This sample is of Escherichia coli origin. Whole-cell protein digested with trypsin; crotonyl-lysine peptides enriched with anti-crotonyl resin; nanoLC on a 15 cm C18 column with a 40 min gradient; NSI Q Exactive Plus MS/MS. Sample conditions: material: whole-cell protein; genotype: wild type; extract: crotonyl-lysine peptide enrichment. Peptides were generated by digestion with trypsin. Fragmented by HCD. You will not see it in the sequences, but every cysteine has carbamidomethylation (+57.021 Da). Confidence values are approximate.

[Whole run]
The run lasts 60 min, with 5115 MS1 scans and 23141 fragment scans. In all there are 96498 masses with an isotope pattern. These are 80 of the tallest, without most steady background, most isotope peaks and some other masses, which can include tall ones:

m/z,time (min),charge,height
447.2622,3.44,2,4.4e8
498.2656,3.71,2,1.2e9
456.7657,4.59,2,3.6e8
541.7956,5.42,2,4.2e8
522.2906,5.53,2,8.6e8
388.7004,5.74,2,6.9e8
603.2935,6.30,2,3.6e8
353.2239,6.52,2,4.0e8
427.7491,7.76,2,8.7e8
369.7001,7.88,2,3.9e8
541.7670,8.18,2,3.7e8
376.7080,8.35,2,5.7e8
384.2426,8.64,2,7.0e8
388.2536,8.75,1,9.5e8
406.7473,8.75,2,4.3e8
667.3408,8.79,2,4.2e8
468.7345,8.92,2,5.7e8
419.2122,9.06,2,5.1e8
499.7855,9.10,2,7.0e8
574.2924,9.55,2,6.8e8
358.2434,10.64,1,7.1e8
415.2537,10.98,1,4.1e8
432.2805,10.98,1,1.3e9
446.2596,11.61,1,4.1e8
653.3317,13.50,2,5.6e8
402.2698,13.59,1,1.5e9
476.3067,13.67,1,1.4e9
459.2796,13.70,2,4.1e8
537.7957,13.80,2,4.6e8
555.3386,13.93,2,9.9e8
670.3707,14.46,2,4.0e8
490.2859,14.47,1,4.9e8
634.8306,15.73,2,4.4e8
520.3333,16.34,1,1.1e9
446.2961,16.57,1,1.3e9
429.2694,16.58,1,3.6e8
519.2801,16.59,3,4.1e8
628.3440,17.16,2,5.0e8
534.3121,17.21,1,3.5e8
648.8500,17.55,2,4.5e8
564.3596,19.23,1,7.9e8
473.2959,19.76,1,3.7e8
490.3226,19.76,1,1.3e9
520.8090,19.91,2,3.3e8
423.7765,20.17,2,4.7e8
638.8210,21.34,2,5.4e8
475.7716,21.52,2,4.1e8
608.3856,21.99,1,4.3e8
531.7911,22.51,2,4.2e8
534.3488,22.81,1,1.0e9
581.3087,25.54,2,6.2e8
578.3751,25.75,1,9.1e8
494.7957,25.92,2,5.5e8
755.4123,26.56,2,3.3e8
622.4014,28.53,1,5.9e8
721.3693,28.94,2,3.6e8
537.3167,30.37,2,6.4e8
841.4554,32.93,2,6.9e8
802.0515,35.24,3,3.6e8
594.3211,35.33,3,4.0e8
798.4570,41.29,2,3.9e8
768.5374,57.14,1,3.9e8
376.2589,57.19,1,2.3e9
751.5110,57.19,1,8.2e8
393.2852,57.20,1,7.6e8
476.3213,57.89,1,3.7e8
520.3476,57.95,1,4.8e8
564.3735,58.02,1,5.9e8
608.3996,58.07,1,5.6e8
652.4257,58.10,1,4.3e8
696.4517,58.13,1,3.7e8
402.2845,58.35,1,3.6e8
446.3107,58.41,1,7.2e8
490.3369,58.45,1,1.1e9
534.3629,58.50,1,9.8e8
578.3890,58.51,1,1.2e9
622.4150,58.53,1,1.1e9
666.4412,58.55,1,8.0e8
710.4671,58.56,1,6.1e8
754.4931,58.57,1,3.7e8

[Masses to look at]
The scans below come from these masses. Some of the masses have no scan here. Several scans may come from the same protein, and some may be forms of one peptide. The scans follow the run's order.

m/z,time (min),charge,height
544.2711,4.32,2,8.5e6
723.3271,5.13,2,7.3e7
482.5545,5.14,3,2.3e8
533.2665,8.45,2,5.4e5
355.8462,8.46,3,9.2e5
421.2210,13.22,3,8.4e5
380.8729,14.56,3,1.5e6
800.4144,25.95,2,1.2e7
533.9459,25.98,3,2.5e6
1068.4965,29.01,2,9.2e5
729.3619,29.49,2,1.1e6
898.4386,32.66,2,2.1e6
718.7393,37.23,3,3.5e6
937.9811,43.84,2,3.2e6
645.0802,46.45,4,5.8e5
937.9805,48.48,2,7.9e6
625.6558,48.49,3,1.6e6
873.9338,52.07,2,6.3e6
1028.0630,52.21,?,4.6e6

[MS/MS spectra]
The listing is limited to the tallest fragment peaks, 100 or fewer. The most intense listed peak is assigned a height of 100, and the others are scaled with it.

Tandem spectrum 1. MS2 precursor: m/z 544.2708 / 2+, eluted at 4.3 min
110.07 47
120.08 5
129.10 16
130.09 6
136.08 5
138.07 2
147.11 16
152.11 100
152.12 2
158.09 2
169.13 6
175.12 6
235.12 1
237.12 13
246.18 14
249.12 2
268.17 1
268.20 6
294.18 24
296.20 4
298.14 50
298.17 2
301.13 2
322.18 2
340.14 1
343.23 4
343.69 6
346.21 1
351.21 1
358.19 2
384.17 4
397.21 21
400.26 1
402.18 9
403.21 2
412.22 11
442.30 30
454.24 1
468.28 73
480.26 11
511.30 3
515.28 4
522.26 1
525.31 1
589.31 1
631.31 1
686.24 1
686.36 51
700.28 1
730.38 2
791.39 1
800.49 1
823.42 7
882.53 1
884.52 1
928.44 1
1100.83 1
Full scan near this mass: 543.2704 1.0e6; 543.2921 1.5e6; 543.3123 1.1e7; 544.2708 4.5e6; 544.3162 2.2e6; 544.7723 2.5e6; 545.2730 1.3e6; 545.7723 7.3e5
Top candidate: TYHPK[+68.0262]MSR
ID confidence: 0.65
Labelled peaks: Imm-H 110.07; Imm-Y 136.08; y1-NH3 158.09; y1 175.12; a2 237.12; y5²⁺ 343.69; b3-H2O 384.17; b3 402.18; y6-H2O²⁺ 403.21; y6²⁺ 412.22; y4 589.31; y5 686.36; y6 823.42

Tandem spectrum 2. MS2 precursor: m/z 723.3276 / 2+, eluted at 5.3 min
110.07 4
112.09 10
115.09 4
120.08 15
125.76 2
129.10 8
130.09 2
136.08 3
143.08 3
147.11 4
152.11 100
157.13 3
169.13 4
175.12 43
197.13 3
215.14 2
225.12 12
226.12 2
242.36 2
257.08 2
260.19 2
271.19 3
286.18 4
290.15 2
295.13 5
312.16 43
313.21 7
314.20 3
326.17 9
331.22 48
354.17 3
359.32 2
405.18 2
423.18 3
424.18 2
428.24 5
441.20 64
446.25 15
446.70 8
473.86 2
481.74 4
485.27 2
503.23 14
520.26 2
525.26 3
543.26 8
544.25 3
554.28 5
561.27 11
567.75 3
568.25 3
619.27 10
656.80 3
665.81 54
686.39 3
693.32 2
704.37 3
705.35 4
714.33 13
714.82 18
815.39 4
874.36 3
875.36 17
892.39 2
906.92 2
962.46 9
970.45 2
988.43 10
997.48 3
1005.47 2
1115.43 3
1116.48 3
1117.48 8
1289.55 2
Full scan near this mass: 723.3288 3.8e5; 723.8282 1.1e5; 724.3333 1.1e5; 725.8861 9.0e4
Top candidate: DK[+68.0262]EISEDDDRR
ID confidence: 0.99
Labelled peaks: Imm-R-NH3 112.09; y1 175.12; b2-NH3 295.13; b2 312.16; y2-H2O 313.21; y2-NH3 314.20; int K[+68.0262]E 326.17; y2 331.22; b3-H2O 423.18; b3-NH3 424.18; y3-H2O 428.24; b3 441.20; y3 446.25; y7²⁺ 446.70; y8²⁺ 503.23; y4-H2O 543.26; y4-NH3 544.25; b4 554.28; y4 561.27; y9²⁺ 567.75; y9²⁺ iso1 568.25; y10-H2O²⁺ 656.80; y10²⁺ 665.81; prec-H2O²⁺ 714.33; prec-NH3²⁺ 714.82; y7-H2O 874.36; y7-NH3 875.36; y8-NH3 988.43; y8 1005.47; b9 1115.43; y9-NH3 1117.48

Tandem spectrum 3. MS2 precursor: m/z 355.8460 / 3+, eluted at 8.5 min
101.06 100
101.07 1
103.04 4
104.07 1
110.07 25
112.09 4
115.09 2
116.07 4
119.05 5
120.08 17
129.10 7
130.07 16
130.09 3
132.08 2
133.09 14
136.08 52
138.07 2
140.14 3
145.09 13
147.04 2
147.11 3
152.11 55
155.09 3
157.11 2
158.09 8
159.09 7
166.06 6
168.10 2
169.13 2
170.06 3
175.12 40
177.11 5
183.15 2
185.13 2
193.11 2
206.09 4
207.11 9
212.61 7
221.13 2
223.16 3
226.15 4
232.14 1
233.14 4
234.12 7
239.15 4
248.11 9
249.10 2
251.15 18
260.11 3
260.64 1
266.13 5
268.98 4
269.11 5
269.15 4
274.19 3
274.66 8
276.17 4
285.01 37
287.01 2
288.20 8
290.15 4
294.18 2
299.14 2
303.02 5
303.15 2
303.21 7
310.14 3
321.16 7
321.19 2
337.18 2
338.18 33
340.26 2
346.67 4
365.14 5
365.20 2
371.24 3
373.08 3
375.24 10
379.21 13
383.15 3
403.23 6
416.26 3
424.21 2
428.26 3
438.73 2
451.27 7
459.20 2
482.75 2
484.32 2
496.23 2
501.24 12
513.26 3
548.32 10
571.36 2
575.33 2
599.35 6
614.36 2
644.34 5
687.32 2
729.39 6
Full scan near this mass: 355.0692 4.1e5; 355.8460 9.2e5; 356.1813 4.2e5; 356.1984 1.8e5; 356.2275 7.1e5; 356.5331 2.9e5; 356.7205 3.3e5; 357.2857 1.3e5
Top candidate: IHQWYYR
ID confidence: 0.98
Labelled peaks: Imm-Q 101.07; Imm-H 110.07; Imm-R-NH3 112.09; Imm-Y 136.08; y1-H2O 157.11; y1-NH3 158.09; Imm-W 159.09; y1 175.12; a2 223.16; b2-H2O 233.14; b2 251.15; y2-NH3 321.16; y2 338.18; b3 379.21; y3 501.24; y4 687.32

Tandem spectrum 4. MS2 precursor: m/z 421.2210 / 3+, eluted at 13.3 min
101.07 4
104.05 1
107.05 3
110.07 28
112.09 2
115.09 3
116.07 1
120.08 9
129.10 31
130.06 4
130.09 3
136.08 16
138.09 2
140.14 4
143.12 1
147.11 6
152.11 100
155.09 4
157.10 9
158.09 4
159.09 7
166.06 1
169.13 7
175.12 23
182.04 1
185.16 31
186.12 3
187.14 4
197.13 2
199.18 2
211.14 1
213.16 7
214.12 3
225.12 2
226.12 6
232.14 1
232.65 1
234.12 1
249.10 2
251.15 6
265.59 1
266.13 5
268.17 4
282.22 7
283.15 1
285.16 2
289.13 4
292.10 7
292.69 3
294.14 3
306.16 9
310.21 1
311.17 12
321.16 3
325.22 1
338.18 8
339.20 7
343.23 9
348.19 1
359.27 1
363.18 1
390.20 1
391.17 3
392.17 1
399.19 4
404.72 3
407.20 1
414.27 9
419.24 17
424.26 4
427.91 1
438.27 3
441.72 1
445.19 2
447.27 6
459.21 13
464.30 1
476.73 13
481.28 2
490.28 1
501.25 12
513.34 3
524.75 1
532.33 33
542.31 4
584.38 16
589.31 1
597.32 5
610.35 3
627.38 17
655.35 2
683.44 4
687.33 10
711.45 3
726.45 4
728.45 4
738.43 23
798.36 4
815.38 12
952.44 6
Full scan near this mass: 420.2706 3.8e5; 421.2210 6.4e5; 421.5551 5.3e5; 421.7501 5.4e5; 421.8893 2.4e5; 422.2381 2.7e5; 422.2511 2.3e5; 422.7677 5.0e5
Relative to scan 3, this peptide measures about 196.12 Da heavier. Shared peaks include that scan's y1, y2, y3 and y4. Shifted by that mass: scan 3's b2 to 447.27 (b3 here).
Top candidate: K[+68.0262]IHQWYYR
ID confidence: 0.99
Labelled peaks: Imm-Q 101.07; Imm-H 110.07; Imm-R-NH3 112.09; Imm-Y 136.08; y1-NH3 158.09; Imm-W 159.09; a1 169.13; y1 175.12; a2 282.22; b2 310.21; y2-NH3 321.16; y2 338.18; b3 447.27; y6²⁺ 476.73; y3 501.25; y7-NH3²⁺ 524.75; y4 687.33; y5-NH3 798.36; y5 815.38; y6 952.44

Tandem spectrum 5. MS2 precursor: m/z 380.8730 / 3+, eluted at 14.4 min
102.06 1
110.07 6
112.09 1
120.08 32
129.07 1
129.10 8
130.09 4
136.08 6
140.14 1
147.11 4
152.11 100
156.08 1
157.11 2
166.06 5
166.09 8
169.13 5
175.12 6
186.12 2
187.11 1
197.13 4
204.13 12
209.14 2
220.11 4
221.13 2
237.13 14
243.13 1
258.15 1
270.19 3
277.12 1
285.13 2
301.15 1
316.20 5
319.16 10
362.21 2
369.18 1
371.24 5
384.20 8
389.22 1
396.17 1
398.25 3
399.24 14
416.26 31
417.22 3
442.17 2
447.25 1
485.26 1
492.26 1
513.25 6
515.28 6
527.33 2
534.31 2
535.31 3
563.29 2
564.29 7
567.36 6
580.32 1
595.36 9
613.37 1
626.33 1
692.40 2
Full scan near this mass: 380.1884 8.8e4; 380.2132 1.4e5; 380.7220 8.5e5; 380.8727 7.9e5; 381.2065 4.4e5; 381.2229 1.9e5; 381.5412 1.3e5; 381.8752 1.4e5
Top candidate: VHFEIK[+68.0262]DGK
ID confidence: 0.99
Labelled peaks: Imm-E 102.06; Imm-H 110.07; Imm-F 120.08; y1-H2O 129.10; y1-NH3 130.09; y1 147.11; y2-H2O 186.12; y2-NH3 187.11; y2 204.13; a2 209.14; b2 237.13; y4²⁺ 258.15; y3-H2O 301.15; y3 319.16; int K[+68.0262]DG 369.18; b3 384.20; a4 485.26; b4 513.25; y4 515.28; b5 626.33

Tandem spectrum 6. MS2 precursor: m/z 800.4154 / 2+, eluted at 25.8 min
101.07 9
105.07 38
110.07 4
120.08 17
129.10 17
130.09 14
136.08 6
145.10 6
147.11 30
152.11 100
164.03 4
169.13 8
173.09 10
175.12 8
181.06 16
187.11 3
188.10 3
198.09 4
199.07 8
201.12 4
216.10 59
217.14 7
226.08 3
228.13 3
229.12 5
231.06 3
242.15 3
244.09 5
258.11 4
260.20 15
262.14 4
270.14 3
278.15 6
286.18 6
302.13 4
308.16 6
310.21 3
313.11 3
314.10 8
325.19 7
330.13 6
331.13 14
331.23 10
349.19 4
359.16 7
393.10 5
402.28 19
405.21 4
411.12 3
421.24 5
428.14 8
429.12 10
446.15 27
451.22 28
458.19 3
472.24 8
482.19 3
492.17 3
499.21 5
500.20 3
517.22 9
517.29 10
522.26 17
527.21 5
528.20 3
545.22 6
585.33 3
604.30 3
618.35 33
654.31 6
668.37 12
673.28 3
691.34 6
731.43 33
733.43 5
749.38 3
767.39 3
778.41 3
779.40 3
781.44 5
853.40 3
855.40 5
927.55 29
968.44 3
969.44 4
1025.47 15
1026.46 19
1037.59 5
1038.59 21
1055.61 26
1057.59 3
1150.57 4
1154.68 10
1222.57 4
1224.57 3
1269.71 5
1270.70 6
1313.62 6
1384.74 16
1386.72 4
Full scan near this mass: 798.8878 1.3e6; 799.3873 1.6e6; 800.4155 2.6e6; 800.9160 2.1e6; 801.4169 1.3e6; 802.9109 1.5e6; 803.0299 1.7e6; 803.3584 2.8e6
Top candidate: SQDDVQK[+68.0262]LTDAAIK
ID confidence: 0.99
Labelled peaks: Imm-Q 101.07; y1-H2O 129.10; y1-NH3 130.09; y1 147.11; a2 188.10; b2-H2O 198.09; b2-NH3 199.07; b2 216.10; int VQ 228.13; int DD 231.06; int QD 244.09; int DAA 258.11; y2 260.20; int K[+68.0262]L 310.21; b3-H2O 313.11; b3-NH3 314.10; int QK[+68.0262] 325.19; int DDV 330.13; b3 331.13; y3 331.23; int TDAA 359.16; y4 402.28; b4-H2O 428.14; b4-NH3 429.12; b4 446.15; int QDDV 458.19; a5 517.22; y5 517.29; b5-H2O 527.21; b5 545.22; y6 618.35; b6 673.28; y7 731.43; y8 927.55; y9-NH3 1038.59; y9 1055.61; y10 1154.68; y11 1269.71; y11 iso1 1270.70; y12 1384.74

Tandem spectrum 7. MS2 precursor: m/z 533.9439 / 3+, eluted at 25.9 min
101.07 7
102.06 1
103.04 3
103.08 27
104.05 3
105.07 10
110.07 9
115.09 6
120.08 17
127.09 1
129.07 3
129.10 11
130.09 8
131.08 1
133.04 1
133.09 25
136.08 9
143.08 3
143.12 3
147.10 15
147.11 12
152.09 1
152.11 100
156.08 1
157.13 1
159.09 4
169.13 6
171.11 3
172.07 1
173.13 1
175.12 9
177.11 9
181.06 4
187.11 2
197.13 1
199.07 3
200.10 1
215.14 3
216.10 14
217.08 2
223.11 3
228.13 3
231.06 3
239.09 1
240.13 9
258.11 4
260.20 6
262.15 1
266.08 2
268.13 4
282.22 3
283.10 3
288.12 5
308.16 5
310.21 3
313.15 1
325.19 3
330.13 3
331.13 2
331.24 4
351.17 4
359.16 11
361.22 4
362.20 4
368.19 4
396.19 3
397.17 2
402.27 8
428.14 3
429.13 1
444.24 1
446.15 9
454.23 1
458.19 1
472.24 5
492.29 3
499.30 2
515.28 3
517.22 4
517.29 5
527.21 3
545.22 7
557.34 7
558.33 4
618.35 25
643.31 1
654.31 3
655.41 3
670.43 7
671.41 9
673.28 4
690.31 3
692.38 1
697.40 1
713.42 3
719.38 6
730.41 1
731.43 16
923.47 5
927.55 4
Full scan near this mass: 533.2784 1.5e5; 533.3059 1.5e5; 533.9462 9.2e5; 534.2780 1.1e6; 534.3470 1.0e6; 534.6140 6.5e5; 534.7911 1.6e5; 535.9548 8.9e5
Same neutral mass as scan 6, in a different charge state and at about the same time. Shared peaks include scan 6's b6, y1, y2, y3, y4, y6, y7 and y8.
Top candidate: SQDDVQK[+68.0262]LTDAAIK
ID confidence: 0.99
Labelled peaks: Imm-Q 101.07; y1-H2O 129.10; y1-NH3 130.09; y1 147.11; b2-NH3 199.07; b2 216.10; int DAA 258.11; y2 260.20; int TDA 288.12; int DDV 330.13; b3 331.13; y3 331.24; int TDAA 359.16; y4 402.27; b4-H2O 428.14; b4-NH3 429.13; b4 446.15; int QDDV 458.19; a5 517.22; b5-H2O 527.21; b5 545.22; y6 618.35; b6 673.28; y7-H2O 713.42; y7 731.43; y8 927.55

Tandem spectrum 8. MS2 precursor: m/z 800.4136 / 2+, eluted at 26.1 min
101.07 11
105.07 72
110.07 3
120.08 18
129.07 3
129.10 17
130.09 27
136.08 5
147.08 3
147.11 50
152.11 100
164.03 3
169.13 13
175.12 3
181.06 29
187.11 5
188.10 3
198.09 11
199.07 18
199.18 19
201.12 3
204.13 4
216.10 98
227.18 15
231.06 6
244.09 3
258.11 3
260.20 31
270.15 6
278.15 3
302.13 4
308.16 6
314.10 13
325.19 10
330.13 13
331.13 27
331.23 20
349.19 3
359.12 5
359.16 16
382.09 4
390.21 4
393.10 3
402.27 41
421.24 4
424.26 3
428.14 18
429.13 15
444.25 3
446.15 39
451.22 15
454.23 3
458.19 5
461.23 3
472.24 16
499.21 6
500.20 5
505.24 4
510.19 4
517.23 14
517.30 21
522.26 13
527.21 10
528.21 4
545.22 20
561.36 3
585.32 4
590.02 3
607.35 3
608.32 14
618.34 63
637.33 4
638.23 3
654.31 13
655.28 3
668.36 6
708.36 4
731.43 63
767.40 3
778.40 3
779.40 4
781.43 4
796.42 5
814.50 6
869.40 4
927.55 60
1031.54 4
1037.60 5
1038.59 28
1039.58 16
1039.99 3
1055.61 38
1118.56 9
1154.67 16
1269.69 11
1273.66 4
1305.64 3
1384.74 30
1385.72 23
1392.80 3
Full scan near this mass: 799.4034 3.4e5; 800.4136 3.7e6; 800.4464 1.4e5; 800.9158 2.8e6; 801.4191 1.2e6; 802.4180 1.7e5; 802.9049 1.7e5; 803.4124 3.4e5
Same neutral mass as scan 7, in a different charge state and at about the same time. Recurring here: scan 7's b5, y1, y2, y3, y4, y6, y7 and y8.
Top candidate: SQDDVQK[+68.0262]LTDAAIK
ID confidence: 0.99
Labelled peaks: Imm-Q 101.07; y1-H2O 129.10; y1-NH3 130.09; y1 147.11; a2 188.10; b2-H2O 198.09; b2-NH3 199.07; b2 216.10; int DD 231.06; int QD 244.09; int DAA 258.11; y2 260.20; b3-NH3 314.10; int QK[+68.0262] 325.19; int DDV 330.13; b3 331.13; y3 331.23; int QDD 359.12; int TDAA 359.16; y4 402.27; int VQK[+68.0262] 424.26; b4-H2O 428.14; b4-NH3 429.13; b4 446.15; int QDDV 458.19; a5 517.23; y5 517.30; b5-H2O 527.21; b5 545.22; y6 618.34; y7 731.43; b7 869.40; y8 927.55; y9-H2O 1037.60; y9-NH3 1038.59; y9 1055.61; y10 1154.67; y12 1384.74

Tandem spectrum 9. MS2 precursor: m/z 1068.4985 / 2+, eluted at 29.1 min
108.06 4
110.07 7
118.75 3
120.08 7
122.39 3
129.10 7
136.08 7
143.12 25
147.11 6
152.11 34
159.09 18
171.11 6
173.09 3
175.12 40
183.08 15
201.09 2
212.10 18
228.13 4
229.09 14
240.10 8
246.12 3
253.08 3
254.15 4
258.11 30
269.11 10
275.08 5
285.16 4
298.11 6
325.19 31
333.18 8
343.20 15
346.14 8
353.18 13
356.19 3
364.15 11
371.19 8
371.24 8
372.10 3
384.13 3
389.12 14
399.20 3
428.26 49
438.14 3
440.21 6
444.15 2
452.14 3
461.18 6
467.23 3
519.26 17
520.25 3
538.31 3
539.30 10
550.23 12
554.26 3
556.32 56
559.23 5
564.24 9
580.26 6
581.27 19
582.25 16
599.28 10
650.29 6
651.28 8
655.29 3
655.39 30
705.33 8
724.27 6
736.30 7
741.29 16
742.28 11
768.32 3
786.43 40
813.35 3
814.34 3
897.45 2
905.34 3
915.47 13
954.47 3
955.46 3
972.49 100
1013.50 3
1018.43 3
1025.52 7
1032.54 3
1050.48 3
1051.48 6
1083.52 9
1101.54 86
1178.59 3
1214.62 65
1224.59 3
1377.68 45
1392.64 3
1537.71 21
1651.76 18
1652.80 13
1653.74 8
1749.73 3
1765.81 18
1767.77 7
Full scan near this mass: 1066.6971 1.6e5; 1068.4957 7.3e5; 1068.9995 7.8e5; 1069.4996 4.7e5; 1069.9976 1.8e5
Top candidate: EAGINNCYLEGEMVQGK[+68.0262]R
ID confidence: 0.99
Labelled peaks: Imm-Y 136.08; int GI-CO 143.12; int GI 171.11; a2 173.09; y1 175.12; b2-H2O 183.08; b2 201.09; int IN 228.13; int NN 229.09; b3-H2O 240.10; int GK[+68.0262] 254.15; b3 258.11; int NC 275.08; int GIN 285.16; a4 343.20; b4-H2O 353.18; int AGIN 356.19; b4 371.19; y2 371.24; int NNC 389.12; int GINN 399.20; y3 428.26; int NCY 438.14; b5-H2O 467.23; y4-H2O 538.31; y4-NH3 539.30; y4 556.32; b6-H2O 581.27; b6-NH3 582.25; b6 599.28; y5 655.39; b7-H2O 741.29; b7-NH3 742.28; y6 786.43; b8-NH3 905.34; y7 915.47; y8-NH3 955.46; y8 972.49; b9-NH3 1018.43; y9-H2O 1083.52; y9 1101.54; y10 1214.62; y11 1377.68; y12 1537.71; y13 1651.76; y14 1765.81

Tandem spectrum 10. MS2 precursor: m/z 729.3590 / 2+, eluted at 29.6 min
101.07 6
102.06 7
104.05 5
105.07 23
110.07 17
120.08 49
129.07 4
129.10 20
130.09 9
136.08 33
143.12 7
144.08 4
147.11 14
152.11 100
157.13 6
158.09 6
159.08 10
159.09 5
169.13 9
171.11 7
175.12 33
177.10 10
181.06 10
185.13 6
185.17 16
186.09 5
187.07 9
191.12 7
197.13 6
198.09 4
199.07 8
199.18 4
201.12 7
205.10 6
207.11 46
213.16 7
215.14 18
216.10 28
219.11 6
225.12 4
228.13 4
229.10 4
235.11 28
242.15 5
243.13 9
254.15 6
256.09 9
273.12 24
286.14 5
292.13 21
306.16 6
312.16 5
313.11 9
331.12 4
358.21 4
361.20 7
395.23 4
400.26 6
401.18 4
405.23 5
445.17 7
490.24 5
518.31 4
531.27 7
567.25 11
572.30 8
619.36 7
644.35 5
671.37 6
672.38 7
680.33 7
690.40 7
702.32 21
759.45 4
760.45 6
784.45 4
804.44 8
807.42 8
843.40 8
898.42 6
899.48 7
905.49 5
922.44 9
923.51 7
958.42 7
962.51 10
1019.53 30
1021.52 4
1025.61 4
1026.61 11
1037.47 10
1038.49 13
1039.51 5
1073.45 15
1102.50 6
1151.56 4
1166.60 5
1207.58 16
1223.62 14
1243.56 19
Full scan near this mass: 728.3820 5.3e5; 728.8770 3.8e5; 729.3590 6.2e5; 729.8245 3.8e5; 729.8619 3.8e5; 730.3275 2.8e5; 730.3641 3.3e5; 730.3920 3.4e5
Top candidate: ELLGM[+15.9949]K[+68.0262]PDEWR
ID confidence: 0.80
Labelled peaks: a1 102.06; Imm-M 104.05; y1-NH3 158.09; Imm-W 159.09; y1 175.12; a2 215.14; b2-H2O 225.12; b2 243.13; y2 361.20; b4-H2O 395.23; y3 490.24; y5 702.32; y8 1102.50

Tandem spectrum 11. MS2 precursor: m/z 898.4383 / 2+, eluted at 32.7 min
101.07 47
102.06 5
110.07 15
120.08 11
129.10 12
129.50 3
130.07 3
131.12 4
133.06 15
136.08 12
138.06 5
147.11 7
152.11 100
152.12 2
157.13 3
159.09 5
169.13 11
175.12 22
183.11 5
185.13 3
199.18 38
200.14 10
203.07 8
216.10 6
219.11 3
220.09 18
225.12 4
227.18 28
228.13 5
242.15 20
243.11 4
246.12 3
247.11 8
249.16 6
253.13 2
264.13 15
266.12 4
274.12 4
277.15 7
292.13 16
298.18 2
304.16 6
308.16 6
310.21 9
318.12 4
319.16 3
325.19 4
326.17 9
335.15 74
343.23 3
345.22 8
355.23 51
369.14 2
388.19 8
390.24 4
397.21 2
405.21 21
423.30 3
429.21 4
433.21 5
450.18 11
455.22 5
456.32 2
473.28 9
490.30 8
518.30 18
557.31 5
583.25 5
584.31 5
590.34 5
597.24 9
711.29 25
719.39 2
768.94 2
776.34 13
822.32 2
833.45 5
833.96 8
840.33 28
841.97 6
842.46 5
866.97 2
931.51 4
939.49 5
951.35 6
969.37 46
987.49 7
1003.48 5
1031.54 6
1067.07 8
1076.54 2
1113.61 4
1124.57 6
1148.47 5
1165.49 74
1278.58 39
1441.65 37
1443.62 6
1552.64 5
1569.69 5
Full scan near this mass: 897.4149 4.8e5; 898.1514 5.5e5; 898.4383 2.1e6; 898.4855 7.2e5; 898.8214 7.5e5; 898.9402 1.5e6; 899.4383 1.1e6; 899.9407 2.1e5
Top candidate: LLQYIK[+68.0262]EENFDCR
ID confidence: 0.99
Labelled peaks: Imm-Q 101.07; Imm-E 102.06; Imm-F 120.08; Imm-Y 136.08; y1 175.12; a2 199.18; b2 227.18; int LQ 242.15; int YI-CO 249.16; int QY-CO 264.13; int YI 277.15; int QY 292.13; int K[+68.0262]E-CO 298.18; int K[+68.0262]E-H2O 308.16; int IK[+68.0262] 310.21; y2-NH3 318.12; int K[+68.0262]E 326.17; y2 335.15; b3 355.23; int LQY 405.21; y3 450.18; int K[+68.0262]EE 455.22; int YIK[+68.0262] 473.28; a4 490.30; b4 518.30; y8²⁺ 583.25; y4 597.24; y5 711.29; y11-H2O²⁺ 776.34; y6-H2O 822.32; y6 840.33; y7 969.37; y8-NH3 1148.47; y8 1165.49; y9 1278.58; y10 1441.65; y11 1569.69

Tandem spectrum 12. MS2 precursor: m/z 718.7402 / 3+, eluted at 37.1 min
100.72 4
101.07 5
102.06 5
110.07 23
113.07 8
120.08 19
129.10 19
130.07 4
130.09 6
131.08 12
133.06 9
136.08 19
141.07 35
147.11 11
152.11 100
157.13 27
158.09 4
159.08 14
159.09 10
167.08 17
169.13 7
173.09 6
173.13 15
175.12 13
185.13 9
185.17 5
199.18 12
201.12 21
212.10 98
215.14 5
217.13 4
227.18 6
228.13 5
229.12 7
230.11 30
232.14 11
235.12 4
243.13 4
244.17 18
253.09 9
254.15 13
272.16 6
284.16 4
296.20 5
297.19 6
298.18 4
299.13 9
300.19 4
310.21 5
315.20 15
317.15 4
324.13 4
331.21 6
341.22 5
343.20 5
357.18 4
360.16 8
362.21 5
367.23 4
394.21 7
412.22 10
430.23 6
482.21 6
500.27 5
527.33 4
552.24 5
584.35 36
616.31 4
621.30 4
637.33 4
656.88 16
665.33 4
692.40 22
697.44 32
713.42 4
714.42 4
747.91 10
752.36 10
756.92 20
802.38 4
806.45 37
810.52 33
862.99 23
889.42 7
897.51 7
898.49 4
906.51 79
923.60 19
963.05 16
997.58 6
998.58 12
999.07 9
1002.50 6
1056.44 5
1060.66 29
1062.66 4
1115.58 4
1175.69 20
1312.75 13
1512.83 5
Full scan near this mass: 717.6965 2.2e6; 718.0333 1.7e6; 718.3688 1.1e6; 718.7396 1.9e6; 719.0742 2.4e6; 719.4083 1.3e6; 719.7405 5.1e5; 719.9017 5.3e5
Top candidate: GTAISLVEAHDHLLLGK[+68.0262]VGR
ID confidence: 0.99
Labelled peaks: Imm-E 102.06; Imm-H 110.07; a2 131.08; b2-H2O 141.07; int AI-CO 157.13; y1-NH3 158.09; b2 159.08; int TA 173.09; int IS-CO 173.13; y1 175.12; int AI 185.13; int LL-CO 199.18; int IS 201.12; b3-H2O 212.10; int LL 227.18; int VE 229.12; b3 230.11; y2 232.14; int HD 253.09; int GK[+68.0262] 254.15; int AIS 272.16; int K[+68.0262]V 296.20; int SLV 300.19; a4 315.20; int AHD 324.13; y3 331.21; b4 343.20; int LGK[+68.0262] 367.23; b5-H2O 412.22; b5 430.23; y4 527.33; y5 584.35; b12²⁺ 616.31; y11²⁺ 656.88; y12²⁺ 692.40; y6 697.44; y13-H2O²⁺ 747.91; y13²⁺ 756.92; y14²⁺ 806.45; y7 810.52; y15²⁺ 862.99; y16-H2O²⁺ 897.51; y16²⁺ 906.51; y8 923.60; y17²⁺ 963.05; y9 1060.66; y10 1175.69; y11 1312.75; y13 1512.83

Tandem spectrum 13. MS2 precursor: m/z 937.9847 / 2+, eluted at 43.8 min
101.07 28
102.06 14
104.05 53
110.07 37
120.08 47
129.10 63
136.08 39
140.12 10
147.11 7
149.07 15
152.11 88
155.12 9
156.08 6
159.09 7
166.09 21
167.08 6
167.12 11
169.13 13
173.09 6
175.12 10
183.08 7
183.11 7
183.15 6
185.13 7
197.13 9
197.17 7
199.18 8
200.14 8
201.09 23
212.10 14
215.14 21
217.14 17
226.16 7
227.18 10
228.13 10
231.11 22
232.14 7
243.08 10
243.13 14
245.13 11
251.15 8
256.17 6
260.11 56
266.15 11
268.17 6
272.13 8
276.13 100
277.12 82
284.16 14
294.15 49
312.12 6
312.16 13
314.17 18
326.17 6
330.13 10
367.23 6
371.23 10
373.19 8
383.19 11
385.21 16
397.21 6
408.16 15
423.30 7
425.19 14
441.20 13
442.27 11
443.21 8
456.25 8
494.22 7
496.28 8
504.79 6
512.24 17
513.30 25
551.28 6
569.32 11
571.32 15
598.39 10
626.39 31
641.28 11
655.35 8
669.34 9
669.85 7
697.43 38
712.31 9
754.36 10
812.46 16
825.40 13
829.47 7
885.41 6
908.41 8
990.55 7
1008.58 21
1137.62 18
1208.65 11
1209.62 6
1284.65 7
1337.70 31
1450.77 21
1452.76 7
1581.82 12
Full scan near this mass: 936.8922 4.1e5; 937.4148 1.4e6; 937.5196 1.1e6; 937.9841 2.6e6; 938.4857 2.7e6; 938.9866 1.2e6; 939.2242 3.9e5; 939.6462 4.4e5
Top candidate: KIEAALADK[+68.0262]EAELMQF
ID confidence: 0.99
Labelled peaks: Imm-Q 101.07; Imm-E 102.06; Imm-M 104.05; Imm-F 120.08; y1 166.09; int AAL 256.17; int EAA 272.13; y2-H2O 276.13; y2-NH3 277.12; y2 294.15; int EAE-H2O 312.12; int IEA 314.17; int EAE 330.13; b3 371.23; int LMQ 373.19; int ADK[+68.0262] 383.19; int IEAA 385.21; int K[+68.0262]EA 397.21; y3-NH3 408.16; y3 425.19; int DK[+68.0262]E 441.20; b4 442.27; int EAEL 443.21; b5-NH3 496.28; b9²⁺ 504.79; int ADK[+68.0262]E 512.24; b5 513.30; b10²⁺ 569.32; a6 598.39; b6 626.39; b7 697.43; b8 812.46; b9 1008.58; b10 1137.62; b11 1208.65; b12 1337.70; b13 1450.77; b14 1581.82

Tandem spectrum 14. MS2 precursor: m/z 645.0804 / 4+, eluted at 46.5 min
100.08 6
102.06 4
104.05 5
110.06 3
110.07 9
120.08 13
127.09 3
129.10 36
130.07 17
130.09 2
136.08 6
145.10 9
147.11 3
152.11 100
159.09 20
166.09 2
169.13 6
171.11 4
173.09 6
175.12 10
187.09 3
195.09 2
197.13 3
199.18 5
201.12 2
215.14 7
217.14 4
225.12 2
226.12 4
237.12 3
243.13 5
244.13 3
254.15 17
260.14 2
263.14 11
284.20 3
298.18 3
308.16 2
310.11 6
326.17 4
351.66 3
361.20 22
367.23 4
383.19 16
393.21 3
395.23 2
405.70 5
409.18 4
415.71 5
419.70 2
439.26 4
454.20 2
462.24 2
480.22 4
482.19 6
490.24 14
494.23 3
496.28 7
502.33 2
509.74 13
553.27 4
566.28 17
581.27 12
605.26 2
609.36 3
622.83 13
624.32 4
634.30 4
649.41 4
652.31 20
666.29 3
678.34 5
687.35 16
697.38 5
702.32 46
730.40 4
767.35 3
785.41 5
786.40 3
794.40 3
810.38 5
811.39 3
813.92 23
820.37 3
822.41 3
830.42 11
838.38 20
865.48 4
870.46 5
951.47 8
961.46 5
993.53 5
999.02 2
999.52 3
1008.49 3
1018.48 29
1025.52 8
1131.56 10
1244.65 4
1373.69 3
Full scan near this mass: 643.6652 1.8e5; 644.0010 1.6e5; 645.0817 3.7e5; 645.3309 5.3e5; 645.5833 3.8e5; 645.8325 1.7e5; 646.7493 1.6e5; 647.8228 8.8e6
Top candidate: ATDGHVAWLGK[+68.0262]ELLGMKPDEWR
ID confidence: 0.99
Labelled peaks: Imm-E 102.06; Imm-M 104.05; Imm-H 110.07; a2 145.10; Imm-W 159.09; int VA 171.11; b2 173.09; y1 175.12; int GH 195.09; int EL-CO 215.14; int EL-H2O 225.12; int EL 243.13; int GK[+68.0262] 254.15; int MK 260.14; int LLG 284.20; int K[+68.0262]E-CO 298.18; int K[+68.0262]E-H2O 308.16; int DGH 310.11; int K[+68.0262]E 326.17; y5²⁺ 351.66; y2 361.20; int LGK[+68.0262] 367.23; int GK[+68.0262]E 383.19; int DGHV 409.18; y6²⁺ 415.71; b8²⁺ 419.70; int K[+68.0262]EL 439.26; b5 482.19; y3 490.24; int LGK[+68.0262]E 496.28; y8²⁺ 509.74; a6 553.27; y9²⁺ 566.28; b6 581.27; y10²⁺ 622.83; b7-H2O 634.30; b7 652.31; y11-H2O²⁺ 678.34; y11²⁺ 687.35; y5 702.32; y12²⁺ 785.41; y13²⁺ 813.92; b8-H2O 820.37; y6 830.42; b8 838.38; y14²⁺ 870.46; b9 951.47; y7 961.46; y16²⁺ 999.02; y16²⁺ iso1 999.52; b10 1008.49; y8 1018.48; y9 1131.56; y10 1244.65; y11 1373.69

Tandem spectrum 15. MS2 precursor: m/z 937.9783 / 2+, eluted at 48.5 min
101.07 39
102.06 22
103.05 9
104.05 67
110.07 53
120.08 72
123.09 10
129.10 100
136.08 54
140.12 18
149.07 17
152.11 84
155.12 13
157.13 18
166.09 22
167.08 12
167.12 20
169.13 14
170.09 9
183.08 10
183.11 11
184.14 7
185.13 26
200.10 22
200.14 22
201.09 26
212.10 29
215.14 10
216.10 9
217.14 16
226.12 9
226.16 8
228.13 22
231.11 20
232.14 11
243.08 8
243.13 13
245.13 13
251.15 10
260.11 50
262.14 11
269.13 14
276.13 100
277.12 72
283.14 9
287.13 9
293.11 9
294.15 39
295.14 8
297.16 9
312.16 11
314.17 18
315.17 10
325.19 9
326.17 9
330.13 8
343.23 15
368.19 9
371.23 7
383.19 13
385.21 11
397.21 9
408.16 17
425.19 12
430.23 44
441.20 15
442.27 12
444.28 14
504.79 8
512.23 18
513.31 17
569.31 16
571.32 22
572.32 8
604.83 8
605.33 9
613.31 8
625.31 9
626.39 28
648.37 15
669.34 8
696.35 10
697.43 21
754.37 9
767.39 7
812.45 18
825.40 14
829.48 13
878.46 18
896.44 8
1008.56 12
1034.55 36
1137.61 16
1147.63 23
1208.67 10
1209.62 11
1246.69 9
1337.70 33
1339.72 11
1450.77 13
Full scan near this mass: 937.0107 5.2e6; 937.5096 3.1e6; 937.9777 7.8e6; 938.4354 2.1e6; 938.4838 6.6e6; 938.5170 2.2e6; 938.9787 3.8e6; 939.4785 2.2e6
Same precursor as scan 13, but 5 min later. The peaks in common include scan 13's b10, b10²⁺, b11, b12, b13, y1, y2 and y3.
Top candidate: KIEAALADK[+68.0262]EAELMQF
ID confidence: 0.99
Labelled peaks: Imm-Q 101.07; Imm-E 102.06; Imm-M 104.05; Imm-F 120.08; y1 166.09; y2-H2O 276.13; y2-NH3 277.12; y2 294.15; int IEA 314.17; int EAE 330.13; a3 343.23; b3 371.23; int ADK[+68.0262] 383.19; int IEAA 385.21; int K[+68.0262]EA 397.21; y3-NH3 408.16; y3 425.19; int DK[+68.0262]E 441.20; b4 442.27; b9²⁺ 504.79; int ADK[+68.0262]E 512.23; b5 513.31; b10²⁺ 569.31; b11²⁺ 604.83; b11²⁺ iso1 605.33; b6 626.39; b12²⁺ 669.34; b7 697.43; b8 812.45; b9 1008.56; b10 1137.61; b11 1208.67; b12 1337.70; b13 1450.77

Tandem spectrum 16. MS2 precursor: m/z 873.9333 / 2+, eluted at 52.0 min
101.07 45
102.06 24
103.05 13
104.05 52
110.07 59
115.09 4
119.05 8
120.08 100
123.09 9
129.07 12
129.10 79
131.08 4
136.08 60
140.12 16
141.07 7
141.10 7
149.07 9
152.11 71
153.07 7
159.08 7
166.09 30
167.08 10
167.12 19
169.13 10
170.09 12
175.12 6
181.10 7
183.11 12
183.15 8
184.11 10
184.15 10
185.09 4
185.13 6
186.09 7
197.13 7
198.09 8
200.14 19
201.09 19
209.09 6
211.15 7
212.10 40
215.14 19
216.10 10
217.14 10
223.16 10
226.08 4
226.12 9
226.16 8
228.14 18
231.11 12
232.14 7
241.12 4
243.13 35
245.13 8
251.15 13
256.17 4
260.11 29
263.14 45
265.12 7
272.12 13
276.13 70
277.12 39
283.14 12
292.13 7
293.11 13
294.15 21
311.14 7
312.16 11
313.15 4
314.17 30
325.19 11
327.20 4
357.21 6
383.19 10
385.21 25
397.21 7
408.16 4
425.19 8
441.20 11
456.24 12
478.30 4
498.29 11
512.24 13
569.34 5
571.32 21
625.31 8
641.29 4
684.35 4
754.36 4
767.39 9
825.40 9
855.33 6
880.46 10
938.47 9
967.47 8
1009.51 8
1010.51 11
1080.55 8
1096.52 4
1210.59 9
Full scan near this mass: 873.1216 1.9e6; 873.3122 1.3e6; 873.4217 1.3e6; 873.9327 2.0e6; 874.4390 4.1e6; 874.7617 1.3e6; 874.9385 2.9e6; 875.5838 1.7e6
Compared with scan 15, the neutral mass is about 128.09 Da lighter. Shared peaks include that scan's y1, y2 and y3. Moved by the same mass: scan 15's b3 to 243.13 (b2 here), b4 to 314.17 (b3 here), b5 to 385.21 (b4 here), b6 to 498.29 (b5 here), b7 to 569.34 (b6 here).
Top candidate: IEAALADK[+68.0262]EAELMQF
ID confidence: 0.99
Labelled peaks: Imm-Q 101.07; Imm-E 102.06; Imm-M 104.05; Imm-F 120.08; y1 166.09; a2 215.14; b2 243.13; int AAL 256.17; int EAA 272.12; y2-H2O 276.13; y2-NH3 277.12; y2 294.15; b3 314.17; int AALA 327.20; a4 357.21; int ADK[+68.0262] 383.19; b4 385.21; int K[+68.0262]EA 397.21; y3-NH3 408.16; y3 425.19; int DK[+68.0262]E 441.20; b5 498.29; int ADK[+68.0262]E 512.24; b6 569.34; b7 684.35; b8 880.46; b9 1009.51; b10 1080.55

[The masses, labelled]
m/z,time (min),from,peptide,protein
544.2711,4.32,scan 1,TYHPK[+68.0262]MSR (uncertain),"oppF, if the peptide is right"
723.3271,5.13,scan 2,DK[+68.0262]EISEDDDRR,frr
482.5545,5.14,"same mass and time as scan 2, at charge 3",DK[+68.0262]EISEDDDRR,frr
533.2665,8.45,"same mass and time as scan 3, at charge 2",IHQWYYR,srmB
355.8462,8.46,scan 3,IHQWYYR,srmB
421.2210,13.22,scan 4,K[+68.0262]IHQWYYR,srmB
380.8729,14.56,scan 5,VHFEIK[+68.0262]DGK,oppF
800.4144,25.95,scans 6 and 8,SQDDVQK[+68.0262]LTDAAIK,frr
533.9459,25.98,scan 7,SQDDVQK[+68.0262]LTDAAIK,frr
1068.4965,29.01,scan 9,EAGINNCYLEGEMVQGK[+68.0262]R,srmB
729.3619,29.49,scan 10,ELLGM[+15.9949]K[+68.0262]PDEWR (uncertain),"oppF, if the peptide is right"
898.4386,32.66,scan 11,LLQYIK[+68.0262]EENFDCR,srmB
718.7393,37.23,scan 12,GTAISLVEAHDHLLLGK[+68.0262]VGR,srmB
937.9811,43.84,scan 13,KIEAALADK[+68.0262]EAELMQF,frr
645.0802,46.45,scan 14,ATDGHVAWLGK[+68.0262]ELLGMKPDEWR,oppF
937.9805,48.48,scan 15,KIEAALADK[+68.0262]EAELMQF,frr
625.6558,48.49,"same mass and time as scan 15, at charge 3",KIEAALADK[+68.0262]EAELMQF,frr
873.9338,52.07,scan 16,IEAALADK[+68.0262]EAELMQF,frr
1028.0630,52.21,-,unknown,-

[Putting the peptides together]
- Scans 2, 6, 7, 8, 13, 15 and 16: 4 peptides of Ribosome-recycling factor (frr, P0A807). These scans cover residues 145-185 of its 185 residues.
- Scans 3, 4, 9, 11 and 12: 5 peptides of ATP-dependent RNA helicase SrmB (srmB, P21507). These scans cover residues 137-149, 221-228, 270-287 and 346-365 of its 444 residues.
- Scans 5 and 14: 2 peptides of Oligopeptide transport ATP-binding protein OppF (oppF, P77737). These scans cover residues 19-27 and 76-97 of its 334 residues. Scans 1 and 10 may belong here too.